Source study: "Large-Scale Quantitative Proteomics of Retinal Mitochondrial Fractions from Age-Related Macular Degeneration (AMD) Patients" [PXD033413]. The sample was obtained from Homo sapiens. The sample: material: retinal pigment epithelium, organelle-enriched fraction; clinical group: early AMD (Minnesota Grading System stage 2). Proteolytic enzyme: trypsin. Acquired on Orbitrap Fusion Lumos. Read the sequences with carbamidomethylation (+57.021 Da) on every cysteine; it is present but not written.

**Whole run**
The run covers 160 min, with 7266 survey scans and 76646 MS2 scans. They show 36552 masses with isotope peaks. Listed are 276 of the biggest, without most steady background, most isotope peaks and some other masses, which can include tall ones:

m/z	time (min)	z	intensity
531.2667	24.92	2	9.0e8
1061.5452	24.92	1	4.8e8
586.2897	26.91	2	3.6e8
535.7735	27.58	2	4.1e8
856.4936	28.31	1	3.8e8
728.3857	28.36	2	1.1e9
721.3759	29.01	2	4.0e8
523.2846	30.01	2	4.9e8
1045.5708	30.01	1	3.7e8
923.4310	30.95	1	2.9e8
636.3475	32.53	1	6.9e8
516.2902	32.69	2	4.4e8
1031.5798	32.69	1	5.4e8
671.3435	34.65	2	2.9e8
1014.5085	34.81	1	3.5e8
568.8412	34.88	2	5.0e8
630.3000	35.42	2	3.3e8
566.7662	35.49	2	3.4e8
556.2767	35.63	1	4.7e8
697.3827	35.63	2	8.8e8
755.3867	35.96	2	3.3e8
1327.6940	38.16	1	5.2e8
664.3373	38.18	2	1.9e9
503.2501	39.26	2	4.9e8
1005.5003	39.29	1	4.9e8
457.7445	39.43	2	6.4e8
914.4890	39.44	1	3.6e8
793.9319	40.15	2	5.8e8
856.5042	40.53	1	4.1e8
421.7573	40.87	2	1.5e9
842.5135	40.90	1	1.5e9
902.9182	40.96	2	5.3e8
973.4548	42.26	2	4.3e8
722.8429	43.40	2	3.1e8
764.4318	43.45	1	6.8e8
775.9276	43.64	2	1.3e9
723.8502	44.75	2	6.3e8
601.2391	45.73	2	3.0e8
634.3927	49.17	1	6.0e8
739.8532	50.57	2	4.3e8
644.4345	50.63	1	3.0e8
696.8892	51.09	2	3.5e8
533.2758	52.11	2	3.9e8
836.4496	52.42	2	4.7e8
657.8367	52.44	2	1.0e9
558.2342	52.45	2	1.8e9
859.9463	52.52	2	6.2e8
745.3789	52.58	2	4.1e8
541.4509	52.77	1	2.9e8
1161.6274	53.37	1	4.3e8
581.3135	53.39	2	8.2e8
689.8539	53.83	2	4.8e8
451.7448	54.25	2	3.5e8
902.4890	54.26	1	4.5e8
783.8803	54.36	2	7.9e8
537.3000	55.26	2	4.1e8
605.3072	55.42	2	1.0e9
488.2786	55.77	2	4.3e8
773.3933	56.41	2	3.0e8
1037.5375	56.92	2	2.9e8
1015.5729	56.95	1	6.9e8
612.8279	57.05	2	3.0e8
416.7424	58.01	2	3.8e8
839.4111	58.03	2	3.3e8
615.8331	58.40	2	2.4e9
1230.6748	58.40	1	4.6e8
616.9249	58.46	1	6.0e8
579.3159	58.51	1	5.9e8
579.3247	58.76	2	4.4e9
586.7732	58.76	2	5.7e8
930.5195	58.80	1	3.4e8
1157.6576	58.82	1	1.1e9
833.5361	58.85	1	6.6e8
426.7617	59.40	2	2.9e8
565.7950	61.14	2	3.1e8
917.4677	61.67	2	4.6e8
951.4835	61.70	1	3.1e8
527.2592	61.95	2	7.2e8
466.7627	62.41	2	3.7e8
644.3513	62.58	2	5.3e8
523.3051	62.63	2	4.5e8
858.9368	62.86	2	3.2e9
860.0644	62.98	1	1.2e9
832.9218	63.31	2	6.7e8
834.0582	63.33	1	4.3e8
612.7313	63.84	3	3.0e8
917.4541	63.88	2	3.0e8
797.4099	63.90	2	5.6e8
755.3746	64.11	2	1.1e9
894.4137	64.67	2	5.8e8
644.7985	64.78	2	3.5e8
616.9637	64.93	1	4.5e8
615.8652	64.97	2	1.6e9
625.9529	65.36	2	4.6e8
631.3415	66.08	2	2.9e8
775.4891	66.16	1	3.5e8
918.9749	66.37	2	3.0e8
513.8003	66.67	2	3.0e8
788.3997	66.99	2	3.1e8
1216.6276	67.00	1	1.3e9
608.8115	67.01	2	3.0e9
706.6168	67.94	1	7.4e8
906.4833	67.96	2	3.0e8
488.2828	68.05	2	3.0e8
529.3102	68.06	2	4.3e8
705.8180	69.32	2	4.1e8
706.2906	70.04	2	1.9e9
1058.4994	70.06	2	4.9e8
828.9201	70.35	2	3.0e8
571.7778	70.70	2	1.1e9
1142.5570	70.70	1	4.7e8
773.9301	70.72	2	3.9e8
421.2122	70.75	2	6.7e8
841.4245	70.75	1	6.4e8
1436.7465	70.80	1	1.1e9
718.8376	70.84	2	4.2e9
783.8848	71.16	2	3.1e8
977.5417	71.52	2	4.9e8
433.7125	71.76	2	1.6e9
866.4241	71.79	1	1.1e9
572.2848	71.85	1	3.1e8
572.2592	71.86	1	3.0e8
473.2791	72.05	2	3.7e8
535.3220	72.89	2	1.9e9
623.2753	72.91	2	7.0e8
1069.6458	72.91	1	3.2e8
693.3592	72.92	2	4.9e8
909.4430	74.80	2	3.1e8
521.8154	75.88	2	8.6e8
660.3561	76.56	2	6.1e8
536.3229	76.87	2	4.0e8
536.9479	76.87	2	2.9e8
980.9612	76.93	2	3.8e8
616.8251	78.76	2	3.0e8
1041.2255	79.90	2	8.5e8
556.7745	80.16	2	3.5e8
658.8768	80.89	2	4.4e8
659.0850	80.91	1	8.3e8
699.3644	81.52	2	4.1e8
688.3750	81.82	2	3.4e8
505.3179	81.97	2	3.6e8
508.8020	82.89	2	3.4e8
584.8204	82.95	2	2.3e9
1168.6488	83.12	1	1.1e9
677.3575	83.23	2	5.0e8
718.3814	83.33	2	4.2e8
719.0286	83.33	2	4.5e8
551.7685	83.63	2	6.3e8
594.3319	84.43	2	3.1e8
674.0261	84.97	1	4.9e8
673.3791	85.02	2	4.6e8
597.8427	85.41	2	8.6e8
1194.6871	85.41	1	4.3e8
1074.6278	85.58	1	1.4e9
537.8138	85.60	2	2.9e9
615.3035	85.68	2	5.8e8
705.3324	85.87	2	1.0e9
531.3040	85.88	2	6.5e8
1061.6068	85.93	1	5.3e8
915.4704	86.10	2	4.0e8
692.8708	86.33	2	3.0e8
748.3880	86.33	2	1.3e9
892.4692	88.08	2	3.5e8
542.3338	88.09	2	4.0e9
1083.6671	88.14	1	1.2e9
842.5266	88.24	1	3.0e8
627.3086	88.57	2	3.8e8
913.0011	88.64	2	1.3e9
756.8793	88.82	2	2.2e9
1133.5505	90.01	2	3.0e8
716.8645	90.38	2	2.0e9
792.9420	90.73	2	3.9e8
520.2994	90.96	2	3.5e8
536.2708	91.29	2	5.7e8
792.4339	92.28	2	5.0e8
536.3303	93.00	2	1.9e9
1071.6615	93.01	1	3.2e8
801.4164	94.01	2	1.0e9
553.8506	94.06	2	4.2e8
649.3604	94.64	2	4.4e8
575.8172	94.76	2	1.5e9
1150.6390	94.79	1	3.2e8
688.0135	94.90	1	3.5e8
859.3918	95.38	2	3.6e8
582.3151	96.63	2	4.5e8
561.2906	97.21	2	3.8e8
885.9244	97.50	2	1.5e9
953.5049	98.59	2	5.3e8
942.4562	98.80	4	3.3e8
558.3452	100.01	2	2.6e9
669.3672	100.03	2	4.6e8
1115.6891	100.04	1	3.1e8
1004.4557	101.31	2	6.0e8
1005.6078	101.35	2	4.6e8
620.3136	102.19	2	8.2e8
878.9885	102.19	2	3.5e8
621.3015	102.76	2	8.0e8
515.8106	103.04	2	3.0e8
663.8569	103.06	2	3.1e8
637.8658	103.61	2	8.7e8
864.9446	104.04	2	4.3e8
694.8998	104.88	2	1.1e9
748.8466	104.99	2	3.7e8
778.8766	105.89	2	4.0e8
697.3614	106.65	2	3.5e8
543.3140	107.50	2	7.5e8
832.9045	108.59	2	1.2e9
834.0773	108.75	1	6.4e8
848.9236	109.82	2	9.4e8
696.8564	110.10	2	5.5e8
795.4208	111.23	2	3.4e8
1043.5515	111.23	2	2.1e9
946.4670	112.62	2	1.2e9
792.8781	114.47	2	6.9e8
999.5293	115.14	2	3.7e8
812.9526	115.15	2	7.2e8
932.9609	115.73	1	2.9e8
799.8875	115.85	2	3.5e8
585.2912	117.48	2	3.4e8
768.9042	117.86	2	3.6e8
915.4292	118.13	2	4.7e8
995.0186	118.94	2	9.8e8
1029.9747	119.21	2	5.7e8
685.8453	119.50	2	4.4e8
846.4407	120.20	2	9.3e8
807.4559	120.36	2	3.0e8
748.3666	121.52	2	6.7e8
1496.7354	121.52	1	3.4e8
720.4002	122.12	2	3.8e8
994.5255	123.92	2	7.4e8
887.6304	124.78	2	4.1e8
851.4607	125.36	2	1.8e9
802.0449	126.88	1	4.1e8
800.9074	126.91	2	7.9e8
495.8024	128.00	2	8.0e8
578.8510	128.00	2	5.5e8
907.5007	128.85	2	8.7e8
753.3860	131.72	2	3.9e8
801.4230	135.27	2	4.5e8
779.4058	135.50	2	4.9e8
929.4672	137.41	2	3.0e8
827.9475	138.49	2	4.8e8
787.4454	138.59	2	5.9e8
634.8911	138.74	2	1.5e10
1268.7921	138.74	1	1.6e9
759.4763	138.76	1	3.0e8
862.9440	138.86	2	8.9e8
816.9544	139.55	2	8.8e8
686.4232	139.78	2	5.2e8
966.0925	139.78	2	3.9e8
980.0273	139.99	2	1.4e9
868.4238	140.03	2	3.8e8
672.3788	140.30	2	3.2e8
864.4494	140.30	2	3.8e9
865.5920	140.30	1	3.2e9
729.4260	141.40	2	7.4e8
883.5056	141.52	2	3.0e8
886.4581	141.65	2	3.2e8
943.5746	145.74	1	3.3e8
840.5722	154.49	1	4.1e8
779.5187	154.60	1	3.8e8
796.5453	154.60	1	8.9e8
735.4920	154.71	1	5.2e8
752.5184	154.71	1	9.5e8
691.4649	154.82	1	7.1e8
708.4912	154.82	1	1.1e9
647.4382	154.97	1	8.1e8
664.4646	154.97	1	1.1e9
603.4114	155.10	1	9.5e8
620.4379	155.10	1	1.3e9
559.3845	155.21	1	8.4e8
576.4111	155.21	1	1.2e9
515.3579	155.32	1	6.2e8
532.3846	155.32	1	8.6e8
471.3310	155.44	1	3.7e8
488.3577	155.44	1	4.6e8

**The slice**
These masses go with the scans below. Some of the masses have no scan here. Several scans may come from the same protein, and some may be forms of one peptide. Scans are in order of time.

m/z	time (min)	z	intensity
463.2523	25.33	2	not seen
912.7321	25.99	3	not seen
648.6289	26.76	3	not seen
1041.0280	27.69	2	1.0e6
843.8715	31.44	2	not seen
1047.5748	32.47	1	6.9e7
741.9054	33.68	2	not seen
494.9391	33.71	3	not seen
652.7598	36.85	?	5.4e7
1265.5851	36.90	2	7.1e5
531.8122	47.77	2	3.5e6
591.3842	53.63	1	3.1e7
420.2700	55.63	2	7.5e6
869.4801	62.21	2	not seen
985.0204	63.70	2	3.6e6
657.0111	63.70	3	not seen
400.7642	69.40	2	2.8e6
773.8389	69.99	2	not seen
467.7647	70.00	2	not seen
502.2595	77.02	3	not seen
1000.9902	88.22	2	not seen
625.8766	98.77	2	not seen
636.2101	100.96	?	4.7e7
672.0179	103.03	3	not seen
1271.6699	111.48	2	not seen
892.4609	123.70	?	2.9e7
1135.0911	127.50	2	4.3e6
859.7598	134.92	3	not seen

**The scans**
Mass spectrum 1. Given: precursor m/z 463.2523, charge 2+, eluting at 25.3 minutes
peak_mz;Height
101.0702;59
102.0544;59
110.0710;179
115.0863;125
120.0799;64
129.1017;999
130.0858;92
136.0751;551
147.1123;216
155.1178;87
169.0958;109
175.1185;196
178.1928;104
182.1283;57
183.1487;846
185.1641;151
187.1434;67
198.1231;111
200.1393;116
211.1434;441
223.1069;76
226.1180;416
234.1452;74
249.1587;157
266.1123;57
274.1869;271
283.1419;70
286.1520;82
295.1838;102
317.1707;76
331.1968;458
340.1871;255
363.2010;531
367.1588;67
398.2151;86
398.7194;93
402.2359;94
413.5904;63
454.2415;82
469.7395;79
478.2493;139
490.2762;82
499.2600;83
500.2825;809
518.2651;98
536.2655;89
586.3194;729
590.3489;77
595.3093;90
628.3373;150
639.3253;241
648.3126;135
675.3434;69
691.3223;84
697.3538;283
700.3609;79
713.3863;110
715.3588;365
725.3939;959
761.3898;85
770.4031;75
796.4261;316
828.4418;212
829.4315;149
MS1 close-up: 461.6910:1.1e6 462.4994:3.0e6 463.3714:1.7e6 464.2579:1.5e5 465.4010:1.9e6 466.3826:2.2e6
Peptide: PLEPSAPSK - 99%
Source protein: Bestrophin-1 (BEST1, O76090)
Interpreted peaks: imm. E (102.05), y1-H2O+ (129.10), y1-NH3+ (130.09), y1+ (147.11), a2+ (183.15), b2+ (211.14), y2+ (234.15), y3+ (331.20), b3+ (340.19), y4+ (402.24), precursor-H2O++ (454.24), y6+ (586.32), b6+ (595.31), y7-H2O+ (697.35), y7+ (715.36), b8-H2O+ (761.39), y8+ (828.44)

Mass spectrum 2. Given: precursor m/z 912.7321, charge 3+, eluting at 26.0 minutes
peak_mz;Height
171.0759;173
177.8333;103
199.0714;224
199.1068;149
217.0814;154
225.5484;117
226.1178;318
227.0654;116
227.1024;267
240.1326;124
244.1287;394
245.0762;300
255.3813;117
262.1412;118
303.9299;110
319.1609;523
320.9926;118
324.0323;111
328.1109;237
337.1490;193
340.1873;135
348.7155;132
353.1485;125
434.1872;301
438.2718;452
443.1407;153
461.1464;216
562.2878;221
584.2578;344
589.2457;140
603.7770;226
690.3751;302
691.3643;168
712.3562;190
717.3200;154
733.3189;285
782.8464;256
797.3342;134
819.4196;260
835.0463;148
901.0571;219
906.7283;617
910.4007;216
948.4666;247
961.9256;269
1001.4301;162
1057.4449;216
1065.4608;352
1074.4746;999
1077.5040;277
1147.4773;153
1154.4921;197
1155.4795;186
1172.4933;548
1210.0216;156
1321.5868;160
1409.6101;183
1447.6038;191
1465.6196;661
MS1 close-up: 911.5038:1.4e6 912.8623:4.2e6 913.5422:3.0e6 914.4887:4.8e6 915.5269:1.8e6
Peptide: ESEDKPEIEDVGSDEEEEKKDGDK - 99%
Source protein: Heat shock protein HSP 90-alpha (HSP90AA1, P07900)
Interpreted peaks: b2-H2O+ (199.07), internal-PE-CO (199.11), b2+ (217.08), internal-ED-H2O (227.07), internal-PE (227.10), y2-H2O+ (244.13), internal-ED (245.08), y2+ (262.14), y3+ (319.16), b3-H2O+ (328.11), internal-PEI (340.19), y4+ (434.19), b4-H2O+ (443.14), b4+ (461.15), y5+ (562.29), internal-PEIED (584.26), b5+ (589.25), y10++ (603.78), y6+ (690.38), y13++ (733.32), y14++ (782.85), b7-H2O+ (797.33), y7+ (819.42), precursor-H2O+++ (906.73), y8+ (948.47), y19-H2O++ (1065.46), y19++ (1074.47), y9+ (1077.50), b10-H2O+ (1154.49), b10-NH3+ (1155.48), b10+ (1172.49), y11+ (1321.59), y13-H2O+ (1447.60), y13+ (1465.62)

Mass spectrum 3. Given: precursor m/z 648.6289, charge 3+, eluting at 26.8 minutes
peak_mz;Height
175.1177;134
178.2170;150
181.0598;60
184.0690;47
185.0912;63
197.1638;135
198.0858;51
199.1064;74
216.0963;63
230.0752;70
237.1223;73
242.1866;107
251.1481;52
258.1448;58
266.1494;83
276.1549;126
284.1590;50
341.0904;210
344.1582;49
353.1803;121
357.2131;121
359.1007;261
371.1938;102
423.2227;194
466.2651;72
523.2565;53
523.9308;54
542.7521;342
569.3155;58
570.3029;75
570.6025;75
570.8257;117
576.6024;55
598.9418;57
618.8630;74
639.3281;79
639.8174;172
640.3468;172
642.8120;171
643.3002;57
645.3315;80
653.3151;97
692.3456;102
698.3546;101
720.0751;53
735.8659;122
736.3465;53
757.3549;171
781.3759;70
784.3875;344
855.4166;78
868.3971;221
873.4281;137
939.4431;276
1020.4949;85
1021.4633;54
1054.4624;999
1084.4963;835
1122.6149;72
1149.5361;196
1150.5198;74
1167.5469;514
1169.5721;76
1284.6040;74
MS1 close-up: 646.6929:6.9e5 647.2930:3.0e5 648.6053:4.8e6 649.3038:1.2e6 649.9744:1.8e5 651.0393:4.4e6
Peptide: ESCPSVSIPSSDEHREK - 99%
Source protein: Serine/threonine-protein kinase Sgk3 (SGK3, Q96BR1)
Interpreted peaks: y2-H2O+ (258.14), internal-PSV-H2O (266.15), y2+ (276.15), internal-PSV (284.16), b3-H2O+ (359.10), internal-PSVS (371.19), y9++ (542.75), y4+ (569.32), y15+++ (576.60), y11++ (642.81), y12++ (692.35), y5+ (698.35), y13++ (735.87), y14++ (784.39), y9+ (1084.50), y11+ (1284.60)
Likely interfering peptide: KIDASQTEFEK [z=2] - b2+ (242.19), b3+ (357.21), y3+ (423.22), y5+ (653.32), y6+ (781.38), y7+ (868.40), b8+ (873.43), y8+ (939.44), b9+ (1020.49), y9+ (1054.46), b10+ (1149.54), y10+ (1167.55)

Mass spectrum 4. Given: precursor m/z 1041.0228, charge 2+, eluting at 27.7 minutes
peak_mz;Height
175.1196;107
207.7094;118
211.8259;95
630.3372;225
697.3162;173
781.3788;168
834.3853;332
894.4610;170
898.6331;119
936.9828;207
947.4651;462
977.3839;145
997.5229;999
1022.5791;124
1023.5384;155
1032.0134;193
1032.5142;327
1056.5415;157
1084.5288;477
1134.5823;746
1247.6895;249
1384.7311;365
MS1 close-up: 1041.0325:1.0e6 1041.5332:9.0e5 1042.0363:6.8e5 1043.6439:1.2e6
Peptide: HASGGSTVHIHPQAAPVVCR - 90%
Source protein: E3 ubiquitin-protein ligase HUWE1 (HUWE1, Q7Z6Z7)
Interpreted peaks: y1+ (175.12), y5+ (630.34), b8+ (697.32), b9+ (834.39), y18++ (936.98), b10+ (947.47), y9+ (997.52), precursor-H2O++ (1032.01), precursor-NH3++ (1032.51), b11+ (1084.53), y10+ (1134.58), y11+ (1247.69), y12+ (1384.73)

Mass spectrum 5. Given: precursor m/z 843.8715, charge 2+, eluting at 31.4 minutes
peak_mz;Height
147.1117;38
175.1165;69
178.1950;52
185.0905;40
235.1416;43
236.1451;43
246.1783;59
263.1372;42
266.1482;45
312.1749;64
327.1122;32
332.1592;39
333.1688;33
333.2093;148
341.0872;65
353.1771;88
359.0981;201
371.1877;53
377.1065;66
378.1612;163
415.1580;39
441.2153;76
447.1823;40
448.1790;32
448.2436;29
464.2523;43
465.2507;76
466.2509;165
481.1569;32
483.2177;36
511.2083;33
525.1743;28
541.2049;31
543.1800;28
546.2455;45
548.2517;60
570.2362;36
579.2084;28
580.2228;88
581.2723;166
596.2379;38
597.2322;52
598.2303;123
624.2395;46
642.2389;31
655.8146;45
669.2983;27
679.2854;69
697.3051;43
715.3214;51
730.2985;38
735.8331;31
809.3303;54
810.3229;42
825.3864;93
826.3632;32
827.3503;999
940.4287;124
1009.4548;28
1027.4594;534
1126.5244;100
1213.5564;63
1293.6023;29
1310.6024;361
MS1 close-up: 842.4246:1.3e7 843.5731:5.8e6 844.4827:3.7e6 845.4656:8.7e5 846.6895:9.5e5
Relative to scan 3, the neutral mass is about 257.14 Da lighter. Shifted by that mass, divided by the ion's charge: that scan's y4+ to 312.17 (y2+ here), y5+ to 441.22 (y3+ here), y9+ to 827.35 (y7+ here), y11+ to 1027.46 (y9+ here), y14++ to 655.81 (y12++ here).
Peptide: ESCPSVSIPSSDEHR - 99%
Source protein: Serine/threonine-protein kinase Sgk3 (SGK3, Q96BR1)
Interpreted peaks: y1+ (175.12), y2+ (312.17), b3-H2O+ (359.10), internal-PSVS (371.19), b3+ (377.11), y3+ (441.22), b5-H2O+ (543.18), b6-H2O+ (642.24), y12++ (655.81), y6+ (730.30), y13++ (735.83), y7-H2O+ (809.33), y7-NH3+ (810.32), y7+ (827.35), y8+ (940.43), y9-H2O+ (1009.45), y9+ (1027.46), y10+ (1126.52), y11+ (1213.56), y12-NH3+ (1293.60), y12+ (1310.60)

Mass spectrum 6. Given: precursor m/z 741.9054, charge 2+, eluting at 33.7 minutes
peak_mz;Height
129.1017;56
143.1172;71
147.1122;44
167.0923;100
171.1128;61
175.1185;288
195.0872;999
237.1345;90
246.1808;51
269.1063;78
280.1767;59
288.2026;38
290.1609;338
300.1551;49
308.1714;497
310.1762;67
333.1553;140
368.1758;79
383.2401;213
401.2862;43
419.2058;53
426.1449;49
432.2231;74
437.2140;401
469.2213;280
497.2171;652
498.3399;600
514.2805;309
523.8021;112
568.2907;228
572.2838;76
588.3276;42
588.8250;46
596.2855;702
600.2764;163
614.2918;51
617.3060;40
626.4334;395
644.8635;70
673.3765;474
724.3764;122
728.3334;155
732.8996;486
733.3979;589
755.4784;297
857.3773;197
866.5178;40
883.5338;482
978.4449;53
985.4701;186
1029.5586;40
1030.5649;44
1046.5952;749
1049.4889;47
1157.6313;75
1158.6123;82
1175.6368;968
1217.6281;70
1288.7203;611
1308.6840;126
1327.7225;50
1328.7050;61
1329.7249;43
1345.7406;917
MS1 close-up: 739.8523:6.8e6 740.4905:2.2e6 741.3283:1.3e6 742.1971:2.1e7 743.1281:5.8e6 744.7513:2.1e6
Peptide: HGIEYQEKPLLR - 99%
Source protein: Acyl-CoA 6-desaturase (FADS2, O95864)
Interpreted peaks: internal-GI-CO (143.12), a2+ (167.09), internal-GI (171.11), y1+ (175.12), b2+ (195.09), a3+ (280.18), y2+ (288.20), b3-H2O+ (290.16), internal-GIE (300.16), b3+ (308.17), y3+ (401.29), b4-H2O+ (419.21), b4+ (437.21), y4+ (498.34), y8++ (523.80), a5+ (572.28), y9++ (588.33), y9++ 13C (588.83), b5+ (600.28), y5+ (626.43), y10++ (644.86), y11++ (673.38), b6+ (728.33), precursor-H2O++ (732.90), precursor-NH3++ (733.40), y6+ (755.48), b7+ (857.38), y7+ (883.53), b8+ (985.47), y8+ (1046.60), y9-H2O+ (1157.63), y9-NH3+ (1158.61), y9+ (1175.64), y10+ (1288.72), b11+ (1308.68), y11-H2O+ (1327.72), y11-NH3+ (1328.71), y11+ (1345.74)

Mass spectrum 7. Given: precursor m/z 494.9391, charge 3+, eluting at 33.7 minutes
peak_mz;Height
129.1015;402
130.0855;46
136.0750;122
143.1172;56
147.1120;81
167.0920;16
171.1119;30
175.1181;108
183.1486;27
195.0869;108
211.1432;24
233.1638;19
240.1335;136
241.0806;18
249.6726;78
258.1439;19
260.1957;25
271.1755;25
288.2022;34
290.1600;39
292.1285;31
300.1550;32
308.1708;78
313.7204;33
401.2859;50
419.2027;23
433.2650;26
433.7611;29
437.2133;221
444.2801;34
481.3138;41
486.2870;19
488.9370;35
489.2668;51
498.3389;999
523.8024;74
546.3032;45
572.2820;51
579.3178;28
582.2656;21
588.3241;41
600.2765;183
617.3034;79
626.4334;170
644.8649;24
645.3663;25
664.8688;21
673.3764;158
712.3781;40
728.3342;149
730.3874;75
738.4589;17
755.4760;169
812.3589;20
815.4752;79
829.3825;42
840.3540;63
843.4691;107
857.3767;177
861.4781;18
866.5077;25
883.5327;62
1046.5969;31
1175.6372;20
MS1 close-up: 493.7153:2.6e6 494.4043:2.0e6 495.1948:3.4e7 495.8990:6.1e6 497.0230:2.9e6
The same neutral mass as scan 6, in a different charge state and at about the same time. The peaks in common include scan 6's y6+, y7+, y8+, y8++, y9+, y9++, y10++ and y11++.
Peptide: HGIEYQEKPLLR - 99%
Source protein: Acyl-CoA 6-desaturase (FADS2, O95864)
Interpreted peaks: imm. Y (136.08), internal-GI-CO (143.12), a2+ (167.09), internal-GI (171.11), y1+ (175.12), internal-PL-CO (183.15), b2+ (195.09), internal-PL (211.14), internal-EK-H2O (240.13), y4++ (249.67), internal-EK (258.14), y2-NH3+ (271.18), y2+ (288.20), b3-H2O+ (290.16), internal-YQ (292.13), internal-GIE (300.16), b3+ (308.17), y5++ (313.72), y3+ (401.29), b4-H2O+ (419.20), y7-H2O++ (433.27), y7-NH3++ (433.76), b4+ (437.21), y4-NH3+ (481.31), precursor-H2O+++ (488.94), precursor-NH3+++ (489.27), y4+ (498.34), y8++ (523.80), a5+ (572.28), y9-H2O++ (579.32), b5-H2O+ (582.27), y9++ (588.32), b5+ (600.28), y5+ (626.43), y10++ (644.86), y10++ 13C (645.37), y11-NH3++ (664.87), y11++ (673.38), b6+ (728.33), y6+ (755.48), a7+ (829.38), b7-NH3+ (840.35), b7+ (857.38), y7-NH3+ (866.51), y7+ (883.53), y8+ (1046.60), y9+ (1175.64)
Likely interfering peptide: FIREPSLK [z=2] - y1+ (147.11), y2+ (260.20), y4+ (444.28), b4+ (546.30), b6+ (730.39), b7+ (843.47)

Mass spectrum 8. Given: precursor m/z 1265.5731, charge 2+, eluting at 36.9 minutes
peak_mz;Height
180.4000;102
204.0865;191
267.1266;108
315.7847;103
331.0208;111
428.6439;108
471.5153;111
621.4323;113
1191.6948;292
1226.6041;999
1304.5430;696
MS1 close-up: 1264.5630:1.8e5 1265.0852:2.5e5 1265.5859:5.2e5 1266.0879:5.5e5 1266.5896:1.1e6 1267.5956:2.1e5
Peptide: DEDGFLYMVYASQETFGMKLSV - 60%
Source protein: Microtubule-associated protein 1 light chain 3 beta (MAP1LC3B, Q9GZQ8), if the peptide is right
Interpreted peaks: y11+ (1226.60), b11+ (1304.54)

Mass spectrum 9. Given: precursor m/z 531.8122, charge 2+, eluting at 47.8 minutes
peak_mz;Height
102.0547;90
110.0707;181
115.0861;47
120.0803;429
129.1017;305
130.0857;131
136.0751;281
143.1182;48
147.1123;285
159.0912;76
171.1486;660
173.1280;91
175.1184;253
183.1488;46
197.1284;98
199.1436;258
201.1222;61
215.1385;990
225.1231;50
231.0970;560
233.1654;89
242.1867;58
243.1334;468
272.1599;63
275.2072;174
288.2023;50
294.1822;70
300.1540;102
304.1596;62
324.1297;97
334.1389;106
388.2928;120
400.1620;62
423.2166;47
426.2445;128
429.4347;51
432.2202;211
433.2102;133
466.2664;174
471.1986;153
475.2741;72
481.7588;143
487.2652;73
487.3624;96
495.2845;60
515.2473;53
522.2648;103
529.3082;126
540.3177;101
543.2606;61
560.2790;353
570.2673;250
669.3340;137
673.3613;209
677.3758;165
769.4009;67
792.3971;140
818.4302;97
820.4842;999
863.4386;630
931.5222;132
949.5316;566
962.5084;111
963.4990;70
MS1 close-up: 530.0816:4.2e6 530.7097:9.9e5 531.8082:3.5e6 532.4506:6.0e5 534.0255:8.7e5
Peptide: IEGFEVLKK - 99%
Source protein: Protein phosphatase 1 regulatory subunit 7 (PPP1R7, Q15435)
Interpreted peaks: imm. E (102.05), imm. F (120.08), y1-H2O+ (129.10), y1-NH3+ (130.09), y1+ (147.11), a2+ (215.14), b2-H2O+ (225.12), b2+ (243.13), a3+ (272.16), y2+ (275.21), b3+ (300.15), internal-EGF (334.14), y3+ (388.29), internal-GFEV (433.21), y8-H2O++ (466.27), y8++ (475.27), y4+ (487.36), y7+ (820.48), y8-H2O+ (931.52), y8+ (949.53)
Likely interfering peptide: VVADHFVFK [z=2] - b2+ (199.14), y2+ (294.18), b5+ (522.26), y4+ (540.32), b6+ (669.33), y5+ (677.38), y6+ (792.40), y7+ (863.44), y8+ (962.51)

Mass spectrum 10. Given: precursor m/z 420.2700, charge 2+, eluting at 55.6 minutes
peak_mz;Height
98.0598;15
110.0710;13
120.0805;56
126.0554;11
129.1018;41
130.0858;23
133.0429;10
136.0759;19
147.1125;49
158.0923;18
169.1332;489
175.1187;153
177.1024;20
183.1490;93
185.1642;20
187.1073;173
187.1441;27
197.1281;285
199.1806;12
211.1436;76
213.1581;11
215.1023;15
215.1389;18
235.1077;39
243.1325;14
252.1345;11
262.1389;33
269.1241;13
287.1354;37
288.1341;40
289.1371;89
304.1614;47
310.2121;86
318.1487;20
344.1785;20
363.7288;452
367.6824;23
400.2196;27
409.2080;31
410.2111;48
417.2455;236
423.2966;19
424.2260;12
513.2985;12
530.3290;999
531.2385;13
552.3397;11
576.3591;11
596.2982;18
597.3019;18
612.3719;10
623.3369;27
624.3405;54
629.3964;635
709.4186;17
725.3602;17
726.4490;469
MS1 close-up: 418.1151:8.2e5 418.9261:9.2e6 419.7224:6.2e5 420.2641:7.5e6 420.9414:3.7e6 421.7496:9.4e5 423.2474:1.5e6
Peptide: IPVIIER - 99%
Source protein: Microtubule-associated protein 1 light chain 3 beta (MAP1LC3B, Q9GZQ8) (or a close relative)
Interpreted peaks: y1-NH3+ (158.09), internal-PV-CO (169.13), y1+ (175.12), a2+ (183.15), internal-VI-CO (185.16), internal-PV (197.13), b2+ (211.14), internal-VI (213.16), internal-IE-CO (215.14), internal-IE (243.13), y2-NH3+ (287.14), y2+ (304.16), b3+ (310.21), y6++ (363.73), y3-NH3+ (400.22), y3+ (417.25), b4+ (423.30), y4-NH3+ (513.30), y4+ (530.33), internal-PVIIE (552.34), y5-NH3+ (612.37), y5+ (629.40), y6-NH3+ (709.42), y6+ (726.45)

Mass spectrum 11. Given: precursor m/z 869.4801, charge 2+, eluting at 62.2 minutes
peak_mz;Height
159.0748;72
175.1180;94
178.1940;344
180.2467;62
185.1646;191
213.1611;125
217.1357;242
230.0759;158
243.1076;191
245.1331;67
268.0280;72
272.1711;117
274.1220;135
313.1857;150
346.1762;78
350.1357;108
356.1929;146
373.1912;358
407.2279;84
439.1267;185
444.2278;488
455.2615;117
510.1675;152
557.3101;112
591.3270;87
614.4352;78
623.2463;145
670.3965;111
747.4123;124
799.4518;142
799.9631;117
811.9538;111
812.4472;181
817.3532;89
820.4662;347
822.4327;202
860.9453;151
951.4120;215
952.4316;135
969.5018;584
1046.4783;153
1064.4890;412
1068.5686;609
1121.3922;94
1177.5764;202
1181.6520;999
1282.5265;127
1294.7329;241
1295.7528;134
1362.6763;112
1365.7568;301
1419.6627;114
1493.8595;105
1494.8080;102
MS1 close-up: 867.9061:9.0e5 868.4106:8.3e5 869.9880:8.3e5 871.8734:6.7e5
Peptide: MIQAILVFNNHGKPR - 99%
Source protein: AP-3 complex subunit sigma-2 (AP3S2, P59780)
Interpreted peaks: y1+ (175.12), internal-LV-CO (185.16), internal-LV (213.16), a2+ (217.14), b2+ (245.13), y2+ (272.17), internal-IQA (313.19), b3+ (373.19), b4+ (444.23), b5+ (557.31), y10++ (591.33), b6+ (670.40), y13++ (747.41), y7+ (822.43), y8+ (969.50), y9+ (1068.57), y10+ (1181.65), y11+ (1294.73), y12+ (1365.76)

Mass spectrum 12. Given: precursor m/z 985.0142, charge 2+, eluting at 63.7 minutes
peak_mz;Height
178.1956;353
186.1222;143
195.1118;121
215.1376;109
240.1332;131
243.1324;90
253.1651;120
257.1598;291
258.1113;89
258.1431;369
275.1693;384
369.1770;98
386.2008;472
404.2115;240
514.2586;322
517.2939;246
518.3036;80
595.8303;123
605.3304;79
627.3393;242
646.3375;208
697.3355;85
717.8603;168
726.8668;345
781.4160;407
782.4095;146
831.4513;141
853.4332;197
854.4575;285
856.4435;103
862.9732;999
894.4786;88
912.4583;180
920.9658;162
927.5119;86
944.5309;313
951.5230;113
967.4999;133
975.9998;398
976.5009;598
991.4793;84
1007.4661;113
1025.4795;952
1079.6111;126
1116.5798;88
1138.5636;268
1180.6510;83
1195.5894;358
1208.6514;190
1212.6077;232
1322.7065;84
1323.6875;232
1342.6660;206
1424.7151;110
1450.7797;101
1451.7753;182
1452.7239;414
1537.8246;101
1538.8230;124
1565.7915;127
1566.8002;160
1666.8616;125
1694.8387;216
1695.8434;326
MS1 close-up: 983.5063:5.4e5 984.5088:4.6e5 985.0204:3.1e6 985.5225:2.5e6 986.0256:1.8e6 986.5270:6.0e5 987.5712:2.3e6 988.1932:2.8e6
Peptide: EDLRLPEGDLGKEIEQK - 99%
Source protein: Eukaryotic translation initiation factor 5A-1 (EIF5A, P63241) (or a close relative)
Interpreted peaks: internal-GK (186.12), internal-EI-CO (215.14), internal-EI (243.13), y2-H2O+ (257.16), y2-NH3+ (258.14), y2+ (275.17), y3-H2O+ (386.20), y3+ (404.21), b4+ (514.26), y4+ (517.29), b5+ (627.34), y5+ (646.34), b13-H2O++ (717.86), b13++ (726.87), y7+ (831.45), b7+ (853.43), y15-NH3++ (854.46), y15++ (862.97), y8-NH3+ (927.51), y8+ (944.53), precursor-H2O++ (976.00), precursor-NH3++ (976.50), b9-H2O+ (1007.47), b9+ (1025.48), y10+ (1116.58), b10+ (1138.56), b11+ (1195.59), b12+ (1323.69), y12+ (1342.67), b13+ (1452.72), b14+ (1565.79), b14+ 13C (1566.80), a15+ (1666.86), b15+ (1694.84), b15+ 13C (1695.84)

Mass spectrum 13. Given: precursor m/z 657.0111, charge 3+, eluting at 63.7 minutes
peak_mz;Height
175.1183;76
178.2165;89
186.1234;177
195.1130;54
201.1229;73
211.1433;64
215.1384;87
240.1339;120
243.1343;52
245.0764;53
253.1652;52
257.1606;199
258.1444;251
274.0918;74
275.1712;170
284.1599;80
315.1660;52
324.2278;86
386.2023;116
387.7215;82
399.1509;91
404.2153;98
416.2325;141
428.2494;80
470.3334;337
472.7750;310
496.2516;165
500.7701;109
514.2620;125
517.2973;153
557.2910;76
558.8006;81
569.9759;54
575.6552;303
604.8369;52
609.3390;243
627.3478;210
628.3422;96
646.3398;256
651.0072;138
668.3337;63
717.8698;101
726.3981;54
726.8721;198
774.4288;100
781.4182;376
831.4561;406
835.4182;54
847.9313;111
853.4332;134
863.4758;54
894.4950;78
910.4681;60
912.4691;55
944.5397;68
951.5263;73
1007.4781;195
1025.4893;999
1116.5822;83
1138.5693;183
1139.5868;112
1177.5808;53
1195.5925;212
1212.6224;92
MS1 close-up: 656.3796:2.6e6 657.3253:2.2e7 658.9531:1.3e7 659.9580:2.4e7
Same neutral mass as scan 12, at another charge and at about the same time. The peaks in common include that scan's b13++, y2+, y3+, y4+, y5+, y7+, y8+ and y10+.
Peptide: EDLRLPEGDLGKEIEQK - 99%
Source protein: Eukaryotic translation initiation factor 5A-1 (EIF5A, P63241) (or a close relative)
Interpreted peaks: internal-GK (186.12), internal-LP (211.14), internal-EI-CO (215.14), internal-EI (243.13), b2+ (245.08), y2-H2O+ (257.16), y2-NH3+ (258.14), y2+ (275.17), internal-GKE (315.17), y3-H2O+ (386.20), y6++ (387.72), internal-PEGD (399.15), y3+ (404.22), y7++ (416.23), internal-LGKE (428.25), y8++ (472.78), b4-H2O+ (496.25), b4+ (514.26), y4+ (517.30), y10++ (558.80), y15+++ (575.66), b5-H2O+ (609.34), b5+ (627.35), y5+ (646.34), precursor-H2O+++ (651.01), b13-H2O++ (717.87), b13++ (726.87), y6+ (774.43), y7+ (831.46), b15++ (847.93), b7+ (853.43), b8+ (910.47), y8+ (944.54), b9-H2O+ (1007.48), b9+ (1025.49), y10+ (1116.58), b10+ (1138.57), b11-H2O+ (1177.58), b11+ (1195.59)

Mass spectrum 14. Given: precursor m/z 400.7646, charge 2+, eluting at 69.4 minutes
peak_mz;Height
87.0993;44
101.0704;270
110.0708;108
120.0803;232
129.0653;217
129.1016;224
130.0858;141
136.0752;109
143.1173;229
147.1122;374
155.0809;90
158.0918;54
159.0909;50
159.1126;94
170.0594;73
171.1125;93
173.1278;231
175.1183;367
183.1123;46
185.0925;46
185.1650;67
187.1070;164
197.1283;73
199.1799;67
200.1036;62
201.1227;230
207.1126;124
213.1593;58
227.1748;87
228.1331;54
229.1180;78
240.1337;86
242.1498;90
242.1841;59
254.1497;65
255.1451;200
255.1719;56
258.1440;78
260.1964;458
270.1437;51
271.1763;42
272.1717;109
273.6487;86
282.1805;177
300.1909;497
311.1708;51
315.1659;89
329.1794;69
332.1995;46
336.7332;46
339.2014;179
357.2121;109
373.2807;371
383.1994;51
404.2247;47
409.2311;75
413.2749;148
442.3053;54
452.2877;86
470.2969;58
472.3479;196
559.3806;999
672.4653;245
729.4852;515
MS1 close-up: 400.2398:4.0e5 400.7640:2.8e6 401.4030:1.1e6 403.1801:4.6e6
Peptide: AGLSVLLK - 99%
Source protein: GPI-anchor transamidase component PIGT (PIGT, Q969N2)
Interpreted peaks: a2+ (101.07), b2+ (129.07), y1-H2O+ (129.10), y1-NH3+ (130.09), internal-GL-CO (143.12), y1+ (147.11), internal-SV-CO (159.11), internal-GL (171.11), internal-LS-CO (173.13), internal-LS-H2O (183.11), internal-VL-CO (185.17), internal-SV (187.11), internal-LL-CO (199.18), internal-LS (201.12), internal-VL (213.16), internal-LL (227.17), internal-GLS-H2O (240.13), b3+ (242.15), y2-H2O+ (242.18), internal-GLS (258.14), y2+ (260.20), internal-LSV-H2O (282.18), internal-LSV (300.19), b4-H2O+ (311.17), b4+ (329.18), y6++ (336.73), internal-GLSV (357.21), y3+ (373.28), internal-LSVL (413.27), y4+ (472.35), y5+ (559.38), y6+ (672.47), y7+ (729.49)

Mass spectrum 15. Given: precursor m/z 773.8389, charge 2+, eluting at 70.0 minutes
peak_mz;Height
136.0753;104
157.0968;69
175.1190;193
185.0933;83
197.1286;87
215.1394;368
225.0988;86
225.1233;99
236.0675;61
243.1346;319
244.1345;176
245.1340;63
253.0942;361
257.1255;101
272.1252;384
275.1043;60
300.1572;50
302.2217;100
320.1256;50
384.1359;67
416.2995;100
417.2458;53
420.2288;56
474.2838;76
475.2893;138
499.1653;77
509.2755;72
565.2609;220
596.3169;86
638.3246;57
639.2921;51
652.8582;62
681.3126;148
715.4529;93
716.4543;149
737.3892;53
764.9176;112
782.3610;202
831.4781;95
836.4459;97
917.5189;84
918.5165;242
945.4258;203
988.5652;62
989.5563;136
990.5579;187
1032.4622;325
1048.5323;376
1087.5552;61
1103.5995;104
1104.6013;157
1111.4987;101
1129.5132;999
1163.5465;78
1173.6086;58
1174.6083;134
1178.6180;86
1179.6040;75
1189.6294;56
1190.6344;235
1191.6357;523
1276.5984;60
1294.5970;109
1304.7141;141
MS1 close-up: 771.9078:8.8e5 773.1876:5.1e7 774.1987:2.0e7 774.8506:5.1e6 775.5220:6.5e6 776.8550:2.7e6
Peptide: DHMDPYWALENR - 90%
Source protein: Bestrophin-1 (BEST1, O76090)
Interpreted peaks: imm. Y (136.08), y1+ (175.12), a2+ (225.10), b2+ (253.09), b3+ (384.14), b4+ (499.17), y10-NH3++ (639.29), y8+ (1048.53), y9+ (1163.55), y10-H2O+ (1276.60), y10+ (1294.60)

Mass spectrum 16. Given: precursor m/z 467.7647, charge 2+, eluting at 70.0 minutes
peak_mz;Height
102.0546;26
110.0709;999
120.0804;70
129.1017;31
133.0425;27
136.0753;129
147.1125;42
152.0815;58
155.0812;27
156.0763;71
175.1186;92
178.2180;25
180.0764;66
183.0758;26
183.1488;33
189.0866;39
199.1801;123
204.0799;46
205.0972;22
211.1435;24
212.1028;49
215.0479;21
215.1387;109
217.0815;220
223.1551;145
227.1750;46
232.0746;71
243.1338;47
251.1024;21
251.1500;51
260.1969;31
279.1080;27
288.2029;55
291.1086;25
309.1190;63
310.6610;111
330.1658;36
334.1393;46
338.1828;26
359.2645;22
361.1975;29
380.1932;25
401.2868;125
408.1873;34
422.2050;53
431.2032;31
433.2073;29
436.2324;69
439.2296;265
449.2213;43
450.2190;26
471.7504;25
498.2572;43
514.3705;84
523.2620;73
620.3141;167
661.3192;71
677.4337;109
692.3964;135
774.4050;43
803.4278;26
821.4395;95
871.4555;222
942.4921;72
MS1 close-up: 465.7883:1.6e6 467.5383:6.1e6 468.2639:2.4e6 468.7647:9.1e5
Against scan 9, this peptide measures about 128.09 Da lighter. Recurring here: that scan's b2+ and y1+. Moved by the same mass: that scan's y3+ to 260.20 (y2+ here), y4+ to 359.26 (y3+ here), y7+ to 692.40 (y6+ here), y8+ to 821.44 (y7+ here).
Peptide: IEGFEVLK - 90%
Source protein: Protein phosphatase 1 regulatory subunit 7 (PPP1R7, Q15435)
Interpreted peaks: imm. E (102.05), imm. F (120.08), y1-H2O+ (129.10), y1+ (147.11), a2+ (215.14), b2+ (243.13), y2+ (260.20), y3+ (359.26), y6+ (692.40), y7-H2O+ (803.43), y7+ (821.44)
Likely interfering peptide: ILACAPLYHWR [z=3] - y1+ (175.12), b2+ (227.18), y2+ (361.20), y3+ (498.26), y4+ (661.32), y5+ (774.41), y6+ (871.46), y7+ (942.49)

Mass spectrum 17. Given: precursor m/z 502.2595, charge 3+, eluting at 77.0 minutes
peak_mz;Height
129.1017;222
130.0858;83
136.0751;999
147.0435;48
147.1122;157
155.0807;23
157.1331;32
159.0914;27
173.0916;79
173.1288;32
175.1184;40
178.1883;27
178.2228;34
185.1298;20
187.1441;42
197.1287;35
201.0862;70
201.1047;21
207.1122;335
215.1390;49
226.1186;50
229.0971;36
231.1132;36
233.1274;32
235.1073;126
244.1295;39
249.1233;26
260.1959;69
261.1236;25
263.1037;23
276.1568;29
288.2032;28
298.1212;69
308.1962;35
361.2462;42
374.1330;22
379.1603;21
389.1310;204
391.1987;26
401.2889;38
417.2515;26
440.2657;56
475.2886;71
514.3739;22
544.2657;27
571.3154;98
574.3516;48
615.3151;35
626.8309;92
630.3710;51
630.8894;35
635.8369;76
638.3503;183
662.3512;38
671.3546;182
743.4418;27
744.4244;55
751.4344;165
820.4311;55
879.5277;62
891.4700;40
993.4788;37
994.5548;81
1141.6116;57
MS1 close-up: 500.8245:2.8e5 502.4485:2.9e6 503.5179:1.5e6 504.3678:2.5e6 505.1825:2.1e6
Peptide: YAEFDKLYNTLK - 99%
Source protein: Serine/threonine-protein kinase Sgk3 (SGK3, Q96BR1)
Interpreted peaks: y1-H2O+ (129.10), y1-NH3+ (130.09), imm. Y (136.08), y1+ (147.11), internal-AE-CO (173.09), internal-TL-CO (187.14), internal-TL-H2O (197.13), internal-AE (201.09), a2+ (207.11), internal-TL (215.14), b2+ (235.11), internal-DK (244.13), y2+ (260.20), internal-FD (263.10), y3+ (361.25), internal-YNT (379.16), internal-FDK (391.20), y7++ (440.27), y4+ (475.29), y9++ (571.32), y10-H2O++ (626.83), y10++ (635.84), y5+ (638.35), y11-H2O++ (662.35), y11++ (671.35), y6+ (751.43), y7+ (879.53), y8+ (994.55)

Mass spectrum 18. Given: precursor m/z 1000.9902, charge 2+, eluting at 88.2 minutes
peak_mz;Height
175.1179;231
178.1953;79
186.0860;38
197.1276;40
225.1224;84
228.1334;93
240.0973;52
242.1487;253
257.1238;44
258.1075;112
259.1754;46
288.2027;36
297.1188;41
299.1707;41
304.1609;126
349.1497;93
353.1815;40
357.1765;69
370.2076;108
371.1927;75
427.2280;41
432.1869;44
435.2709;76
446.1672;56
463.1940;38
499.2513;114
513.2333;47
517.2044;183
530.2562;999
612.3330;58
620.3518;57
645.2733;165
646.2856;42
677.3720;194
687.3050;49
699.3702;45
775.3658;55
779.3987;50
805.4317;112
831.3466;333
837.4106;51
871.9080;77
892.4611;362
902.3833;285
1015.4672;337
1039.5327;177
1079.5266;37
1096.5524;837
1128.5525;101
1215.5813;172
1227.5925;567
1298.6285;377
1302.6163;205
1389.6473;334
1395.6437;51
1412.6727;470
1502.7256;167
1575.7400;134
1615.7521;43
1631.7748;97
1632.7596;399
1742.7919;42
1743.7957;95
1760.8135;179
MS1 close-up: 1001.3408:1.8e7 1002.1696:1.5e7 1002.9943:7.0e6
Peptide: AAVQELSSSILAGEDPEER - 99%
Source protein: Presenilin-1 (PSEN1, P49768)
Interpreted peaks: y1+ (175.12), internal-VQ (228.13), internal-QE-H2O (240.10), b3+ (242.15), internal-QE (258.11), internal-AVQ (299.17), y2+ (304.16), b4-NH3+ (353.18), internal-VQE (357.18), b4+ (370.21), internal-QEL (371.19), b5+ (499.25), y4-NH3+ (513.23), y4+ (530.26), b6+ (612.33), b7+ (699.37), y7+ (831.35), y16-NH3++ (871.91), y8+ (902.38), y9+ (1015.47), y10+ (1128.55), y11+ (1215.58), y12+ (1302.62), y13+ (1389.65), y14+ (1502.73), y15+ (1631.77), y16-NH3+ (1742.79)
Likely interfering peptide: LQQGYNAMGFSQGGQFLR [z=2] - y2+ (288.20), b4+ (427.23), y3+ (435.27), y5+ (620.35), y6+ (677.37), y7+ (805.43), y8+ (892.46), y9+ (1039.53), y10+ (1096.55), y11+ (1227.59), y12+ (1298.63), y13+ (1412.67), y14+ (1575.74), y15+ (1632.76), y16+ (1760.81)

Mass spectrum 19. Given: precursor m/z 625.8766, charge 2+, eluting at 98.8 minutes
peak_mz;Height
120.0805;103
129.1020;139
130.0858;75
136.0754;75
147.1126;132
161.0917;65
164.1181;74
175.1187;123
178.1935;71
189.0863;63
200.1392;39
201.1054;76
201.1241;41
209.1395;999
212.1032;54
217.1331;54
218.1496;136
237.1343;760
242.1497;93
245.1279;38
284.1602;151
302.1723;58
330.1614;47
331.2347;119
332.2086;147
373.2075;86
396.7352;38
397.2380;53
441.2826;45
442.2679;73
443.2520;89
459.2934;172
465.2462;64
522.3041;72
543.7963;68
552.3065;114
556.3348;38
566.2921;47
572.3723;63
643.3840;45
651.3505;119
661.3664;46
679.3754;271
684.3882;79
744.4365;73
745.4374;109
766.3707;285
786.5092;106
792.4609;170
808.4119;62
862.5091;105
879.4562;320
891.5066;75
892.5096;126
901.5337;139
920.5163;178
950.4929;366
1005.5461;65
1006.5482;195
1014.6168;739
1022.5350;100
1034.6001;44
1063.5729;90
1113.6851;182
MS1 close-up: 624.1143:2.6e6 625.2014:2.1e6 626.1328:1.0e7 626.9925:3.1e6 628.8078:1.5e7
Peptide: HVLDTLIQLAK - 99%
Source protein: E3 ubiquitin-protein ligase HUWE1 (HUWE1, Q7Z6Z7)
Interpreted peaks: y1-H2O+ (129.10), y1-NH3+ (130.09), y1+ (147.11), y2-H2O+ (200.14), y2-NH3+ (201.12), a2+ (209.14), y2+ (218.15), b2+ (237.13), internal-IQ (242.15), y3+ (331.23), b3-H2O+ (332.21), b7++ (396.74), y4-H2O+ (441.28), y4-NH3+ (442.27), internal-LDTL (443.25), y4+ (459.29), b4+ (465.25), b5+ (566.29), y5+ (572.37), b6-H2O+ (661.37), b6+ (679.38), y7+ (786.51), b7+ (792.46), y8+ (901.53), b8+ (920.52), y9+ (1014.62), y10+ (1113.69)
Likely interfering peptide: FPNFTNQLLR [z=2] - y1+ (175.12), b2+ (245.13), y5+ (643.38), y6+ (744.44), y7+ (891.51), y8+ (1005.55)

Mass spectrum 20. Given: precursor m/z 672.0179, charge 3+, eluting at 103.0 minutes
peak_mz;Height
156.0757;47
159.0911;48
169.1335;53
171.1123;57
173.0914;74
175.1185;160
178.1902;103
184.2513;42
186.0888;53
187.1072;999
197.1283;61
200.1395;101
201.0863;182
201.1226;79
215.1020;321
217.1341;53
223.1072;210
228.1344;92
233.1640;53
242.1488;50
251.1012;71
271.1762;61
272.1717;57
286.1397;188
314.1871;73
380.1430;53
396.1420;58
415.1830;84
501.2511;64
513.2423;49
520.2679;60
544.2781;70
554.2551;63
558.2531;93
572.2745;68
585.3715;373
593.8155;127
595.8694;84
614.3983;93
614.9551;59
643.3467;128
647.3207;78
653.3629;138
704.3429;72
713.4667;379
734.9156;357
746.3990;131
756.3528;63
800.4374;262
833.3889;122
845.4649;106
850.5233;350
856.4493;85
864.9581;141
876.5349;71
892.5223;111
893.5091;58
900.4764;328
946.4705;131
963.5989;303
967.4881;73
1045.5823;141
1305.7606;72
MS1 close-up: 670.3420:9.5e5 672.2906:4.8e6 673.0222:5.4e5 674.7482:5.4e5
Peptide: DVAEMYDNILHKPLSLR - 99%
Source protein: Serine/threonine-protein kinase Sgk3 (SGK3, Q96BR1)
Interpreted peaks: internal-VA (171.11), internal-AE-CO (173.09), y1+ (175.12), a2+ (187.11), internal-NI-CO (200.14), internal-AE (201.09), internal-LS (201.12), b2+ (215.10), internal-NI (228.13), y2-NH3+ (271.18), b3+ (286.14), b4+ (415.18), y5+ (585.37), y10++ (595.87), y6+ (713.47), y12++ (734.92), y13++ (800.44), y7+ (850.52), y14-NH3++ (856.45), y14++ (864.96), y15++ (900.48), y11+ (1305.76)

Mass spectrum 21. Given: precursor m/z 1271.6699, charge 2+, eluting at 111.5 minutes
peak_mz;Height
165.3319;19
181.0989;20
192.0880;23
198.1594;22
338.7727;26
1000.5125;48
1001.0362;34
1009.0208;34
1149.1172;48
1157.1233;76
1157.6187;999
Peptide: IPQPLFFINSEYFQYPANIIK - 60%
Source protein: Platelet-activating factor acetylhydrolase (PLA2G7, Q13093), if the peptide is right
Interpreted peaks: b10+ (1157.62)

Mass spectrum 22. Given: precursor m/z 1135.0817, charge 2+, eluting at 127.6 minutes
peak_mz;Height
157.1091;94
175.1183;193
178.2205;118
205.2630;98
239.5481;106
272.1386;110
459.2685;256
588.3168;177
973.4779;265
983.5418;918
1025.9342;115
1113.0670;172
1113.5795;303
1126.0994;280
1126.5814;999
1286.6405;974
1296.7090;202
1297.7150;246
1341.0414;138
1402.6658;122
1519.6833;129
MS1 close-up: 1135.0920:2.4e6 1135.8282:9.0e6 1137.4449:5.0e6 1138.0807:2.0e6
Peptide: RTPMGIVLDALEQQEEGINR - 90%
Source protein: PRA1 family protein 3 (ARL6IP5, O75915)
Interpreted peaks: y1-H2O+ (157.11), y1+ (175.12), y2-NH3+ (272.14), y4+ (459.27), y5+ (588.32), y8+ (973.48), b9+ (983.54), precursor-H2O++ (1126.10), precursor-NH3++ (1126.58), y11+ (1286.64), b12+ (1296.71), b12+ 13C (1297.72)

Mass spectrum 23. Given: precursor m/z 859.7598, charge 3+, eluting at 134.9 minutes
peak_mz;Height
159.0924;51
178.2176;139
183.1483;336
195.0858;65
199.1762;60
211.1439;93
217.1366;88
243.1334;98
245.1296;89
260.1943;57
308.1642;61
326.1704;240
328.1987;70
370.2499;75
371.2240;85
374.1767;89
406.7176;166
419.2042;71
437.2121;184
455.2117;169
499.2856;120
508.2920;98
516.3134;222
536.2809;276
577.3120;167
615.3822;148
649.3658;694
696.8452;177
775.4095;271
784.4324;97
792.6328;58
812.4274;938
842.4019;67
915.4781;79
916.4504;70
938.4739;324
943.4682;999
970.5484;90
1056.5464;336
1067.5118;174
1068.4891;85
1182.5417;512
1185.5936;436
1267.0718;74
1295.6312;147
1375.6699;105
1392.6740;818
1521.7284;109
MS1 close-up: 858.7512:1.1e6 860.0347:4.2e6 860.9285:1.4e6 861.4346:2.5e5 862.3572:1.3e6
Peptide: HGLEVIYMIEPIDEYCVQQLK - 99%
Source protein: Heat shock protein HSP 90-alpha (HSP90AA1, P07900)
Interpreted peaks: internal-PI-CO (183.15), b2+ (195.09), internal-PI (211.14), internal-MI-CO (217.14), internal-LE (243.13), internal-MI (245.13), y2+ (260.19), internal-PID (326.17), y3-NH3+ (371.22), b7++ (406.72), b4-H2O+ (419.20), b4+ (437.21), internal-EPID (455.21), y4-NH3+ (499.29), y4+ (516.31), b5+ (536.28), y5+ (615.38), b6+ (649.37), y11++ (696.85), y6+ (775.41), a7+ (784.43), b7+ (812.43), a8+ (915.48), y7+ (938.47), b8+ (943.47), b9+ (1056.55), y8+ (1067.51), y9+ (1182.54), b10+ (1185.59), y10+ (1295.63), y11+ (1392.67), y12+ (1521.73)

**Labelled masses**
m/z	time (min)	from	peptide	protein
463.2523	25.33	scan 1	PLEPSAPSK	BEST1
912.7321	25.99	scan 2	ESEDKPEIEDVGSDEEEEKKDGDK	HSP90AA1
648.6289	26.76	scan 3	ESCPSVSIPSSDEHREK	SGK3
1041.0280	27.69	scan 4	HASGGSTVHIHPQAAPVVCR	HUWE1
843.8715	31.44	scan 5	ESCPSVSIPSSDEHR	SGK3
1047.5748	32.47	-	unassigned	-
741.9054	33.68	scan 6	HGIEYQEKPLLR	FADS2
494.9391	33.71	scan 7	HGIEYQEKPLLR	FADS2
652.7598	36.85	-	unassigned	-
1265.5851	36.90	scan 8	DEDGFLYMVYASQETFGMKLSV (uncertain)	MAP1LC3B, if the peptide is right
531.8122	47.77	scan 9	IEGFEVLKK	PPP1R7
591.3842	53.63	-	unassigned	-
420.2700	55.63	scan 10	IPVIIER	MAP1LC3B (or a close relative)
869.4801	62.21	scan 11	MIQAILVFNNHGKPR	AP3S2
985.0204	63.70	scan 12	EDLRLPEGDLGKEIEQK	EIF5A (or a close relative)
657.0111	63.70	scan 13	EDLRLPEGDLGKEIEQK	EIF5A (or a close relative)
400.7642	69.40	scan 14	AGLSVLLK	PIGT
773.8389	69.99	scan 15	DHMDPYWALENR	BEST1
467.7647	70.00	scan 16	IEGFEVLK	PPP1R7
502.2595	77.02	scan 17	YAEFDKLYNTLK	SGK3
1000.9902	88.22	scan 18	AAVQELSSSILAGEDPEER	PSEN1
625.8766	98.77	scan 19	HVLDTLIQLAK	HUWE1
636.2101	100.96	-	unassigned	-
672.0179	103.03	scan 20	DVAEMYDNILHKPLSLR	SGK3
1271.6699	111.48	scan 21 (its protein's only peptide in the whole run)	IPQPLFFINSEYFQYPANIIK (uncertain)	PLA2G7, if the peptide is right (rests on one peptide)
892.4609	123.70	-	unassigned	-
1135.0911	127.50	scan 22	RTPMGIVLDALEQQEEGINR	ARL6IP5
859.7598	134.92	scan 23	HGLEVIYMIEPIDEYCVQQLK	HSP90AA1

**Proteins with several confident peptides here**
- Scans 1 and 15: 2 peptides of Bestrophin-1 (BEST1, O76090). These scans cover residues 480-488 and 569-580 of its 585 residues.
- Scans 2 and 23: 2 peptides of Heat shock protein HSP 90-alpha (HSP90AA1, P07900). These scans cover residues 251-274 and 514-534 of its 732 residues.
- Scans 3, 5, 17 and 20: 4 peptides of Serine/threonine-protein kinase Sgk3 (SGK3, Q96BR1). These scans cover residues 11-27, 51-62 and 365-381 of its 496 residues.
- Scans 4 and 19: 2 peptides of E3 ubiquitin-protein ligase HUWE1 (HUWE1, Q7Z6Z7). These scans cover residues 3315-3345 of its 4374 residues.
- Scans 9 and 16: 2 peptides of Protein phosphatase 1 regulatory subunit 7 (PPP1R7, Q15435). These scans cover residues 91-99 of its 360 residues.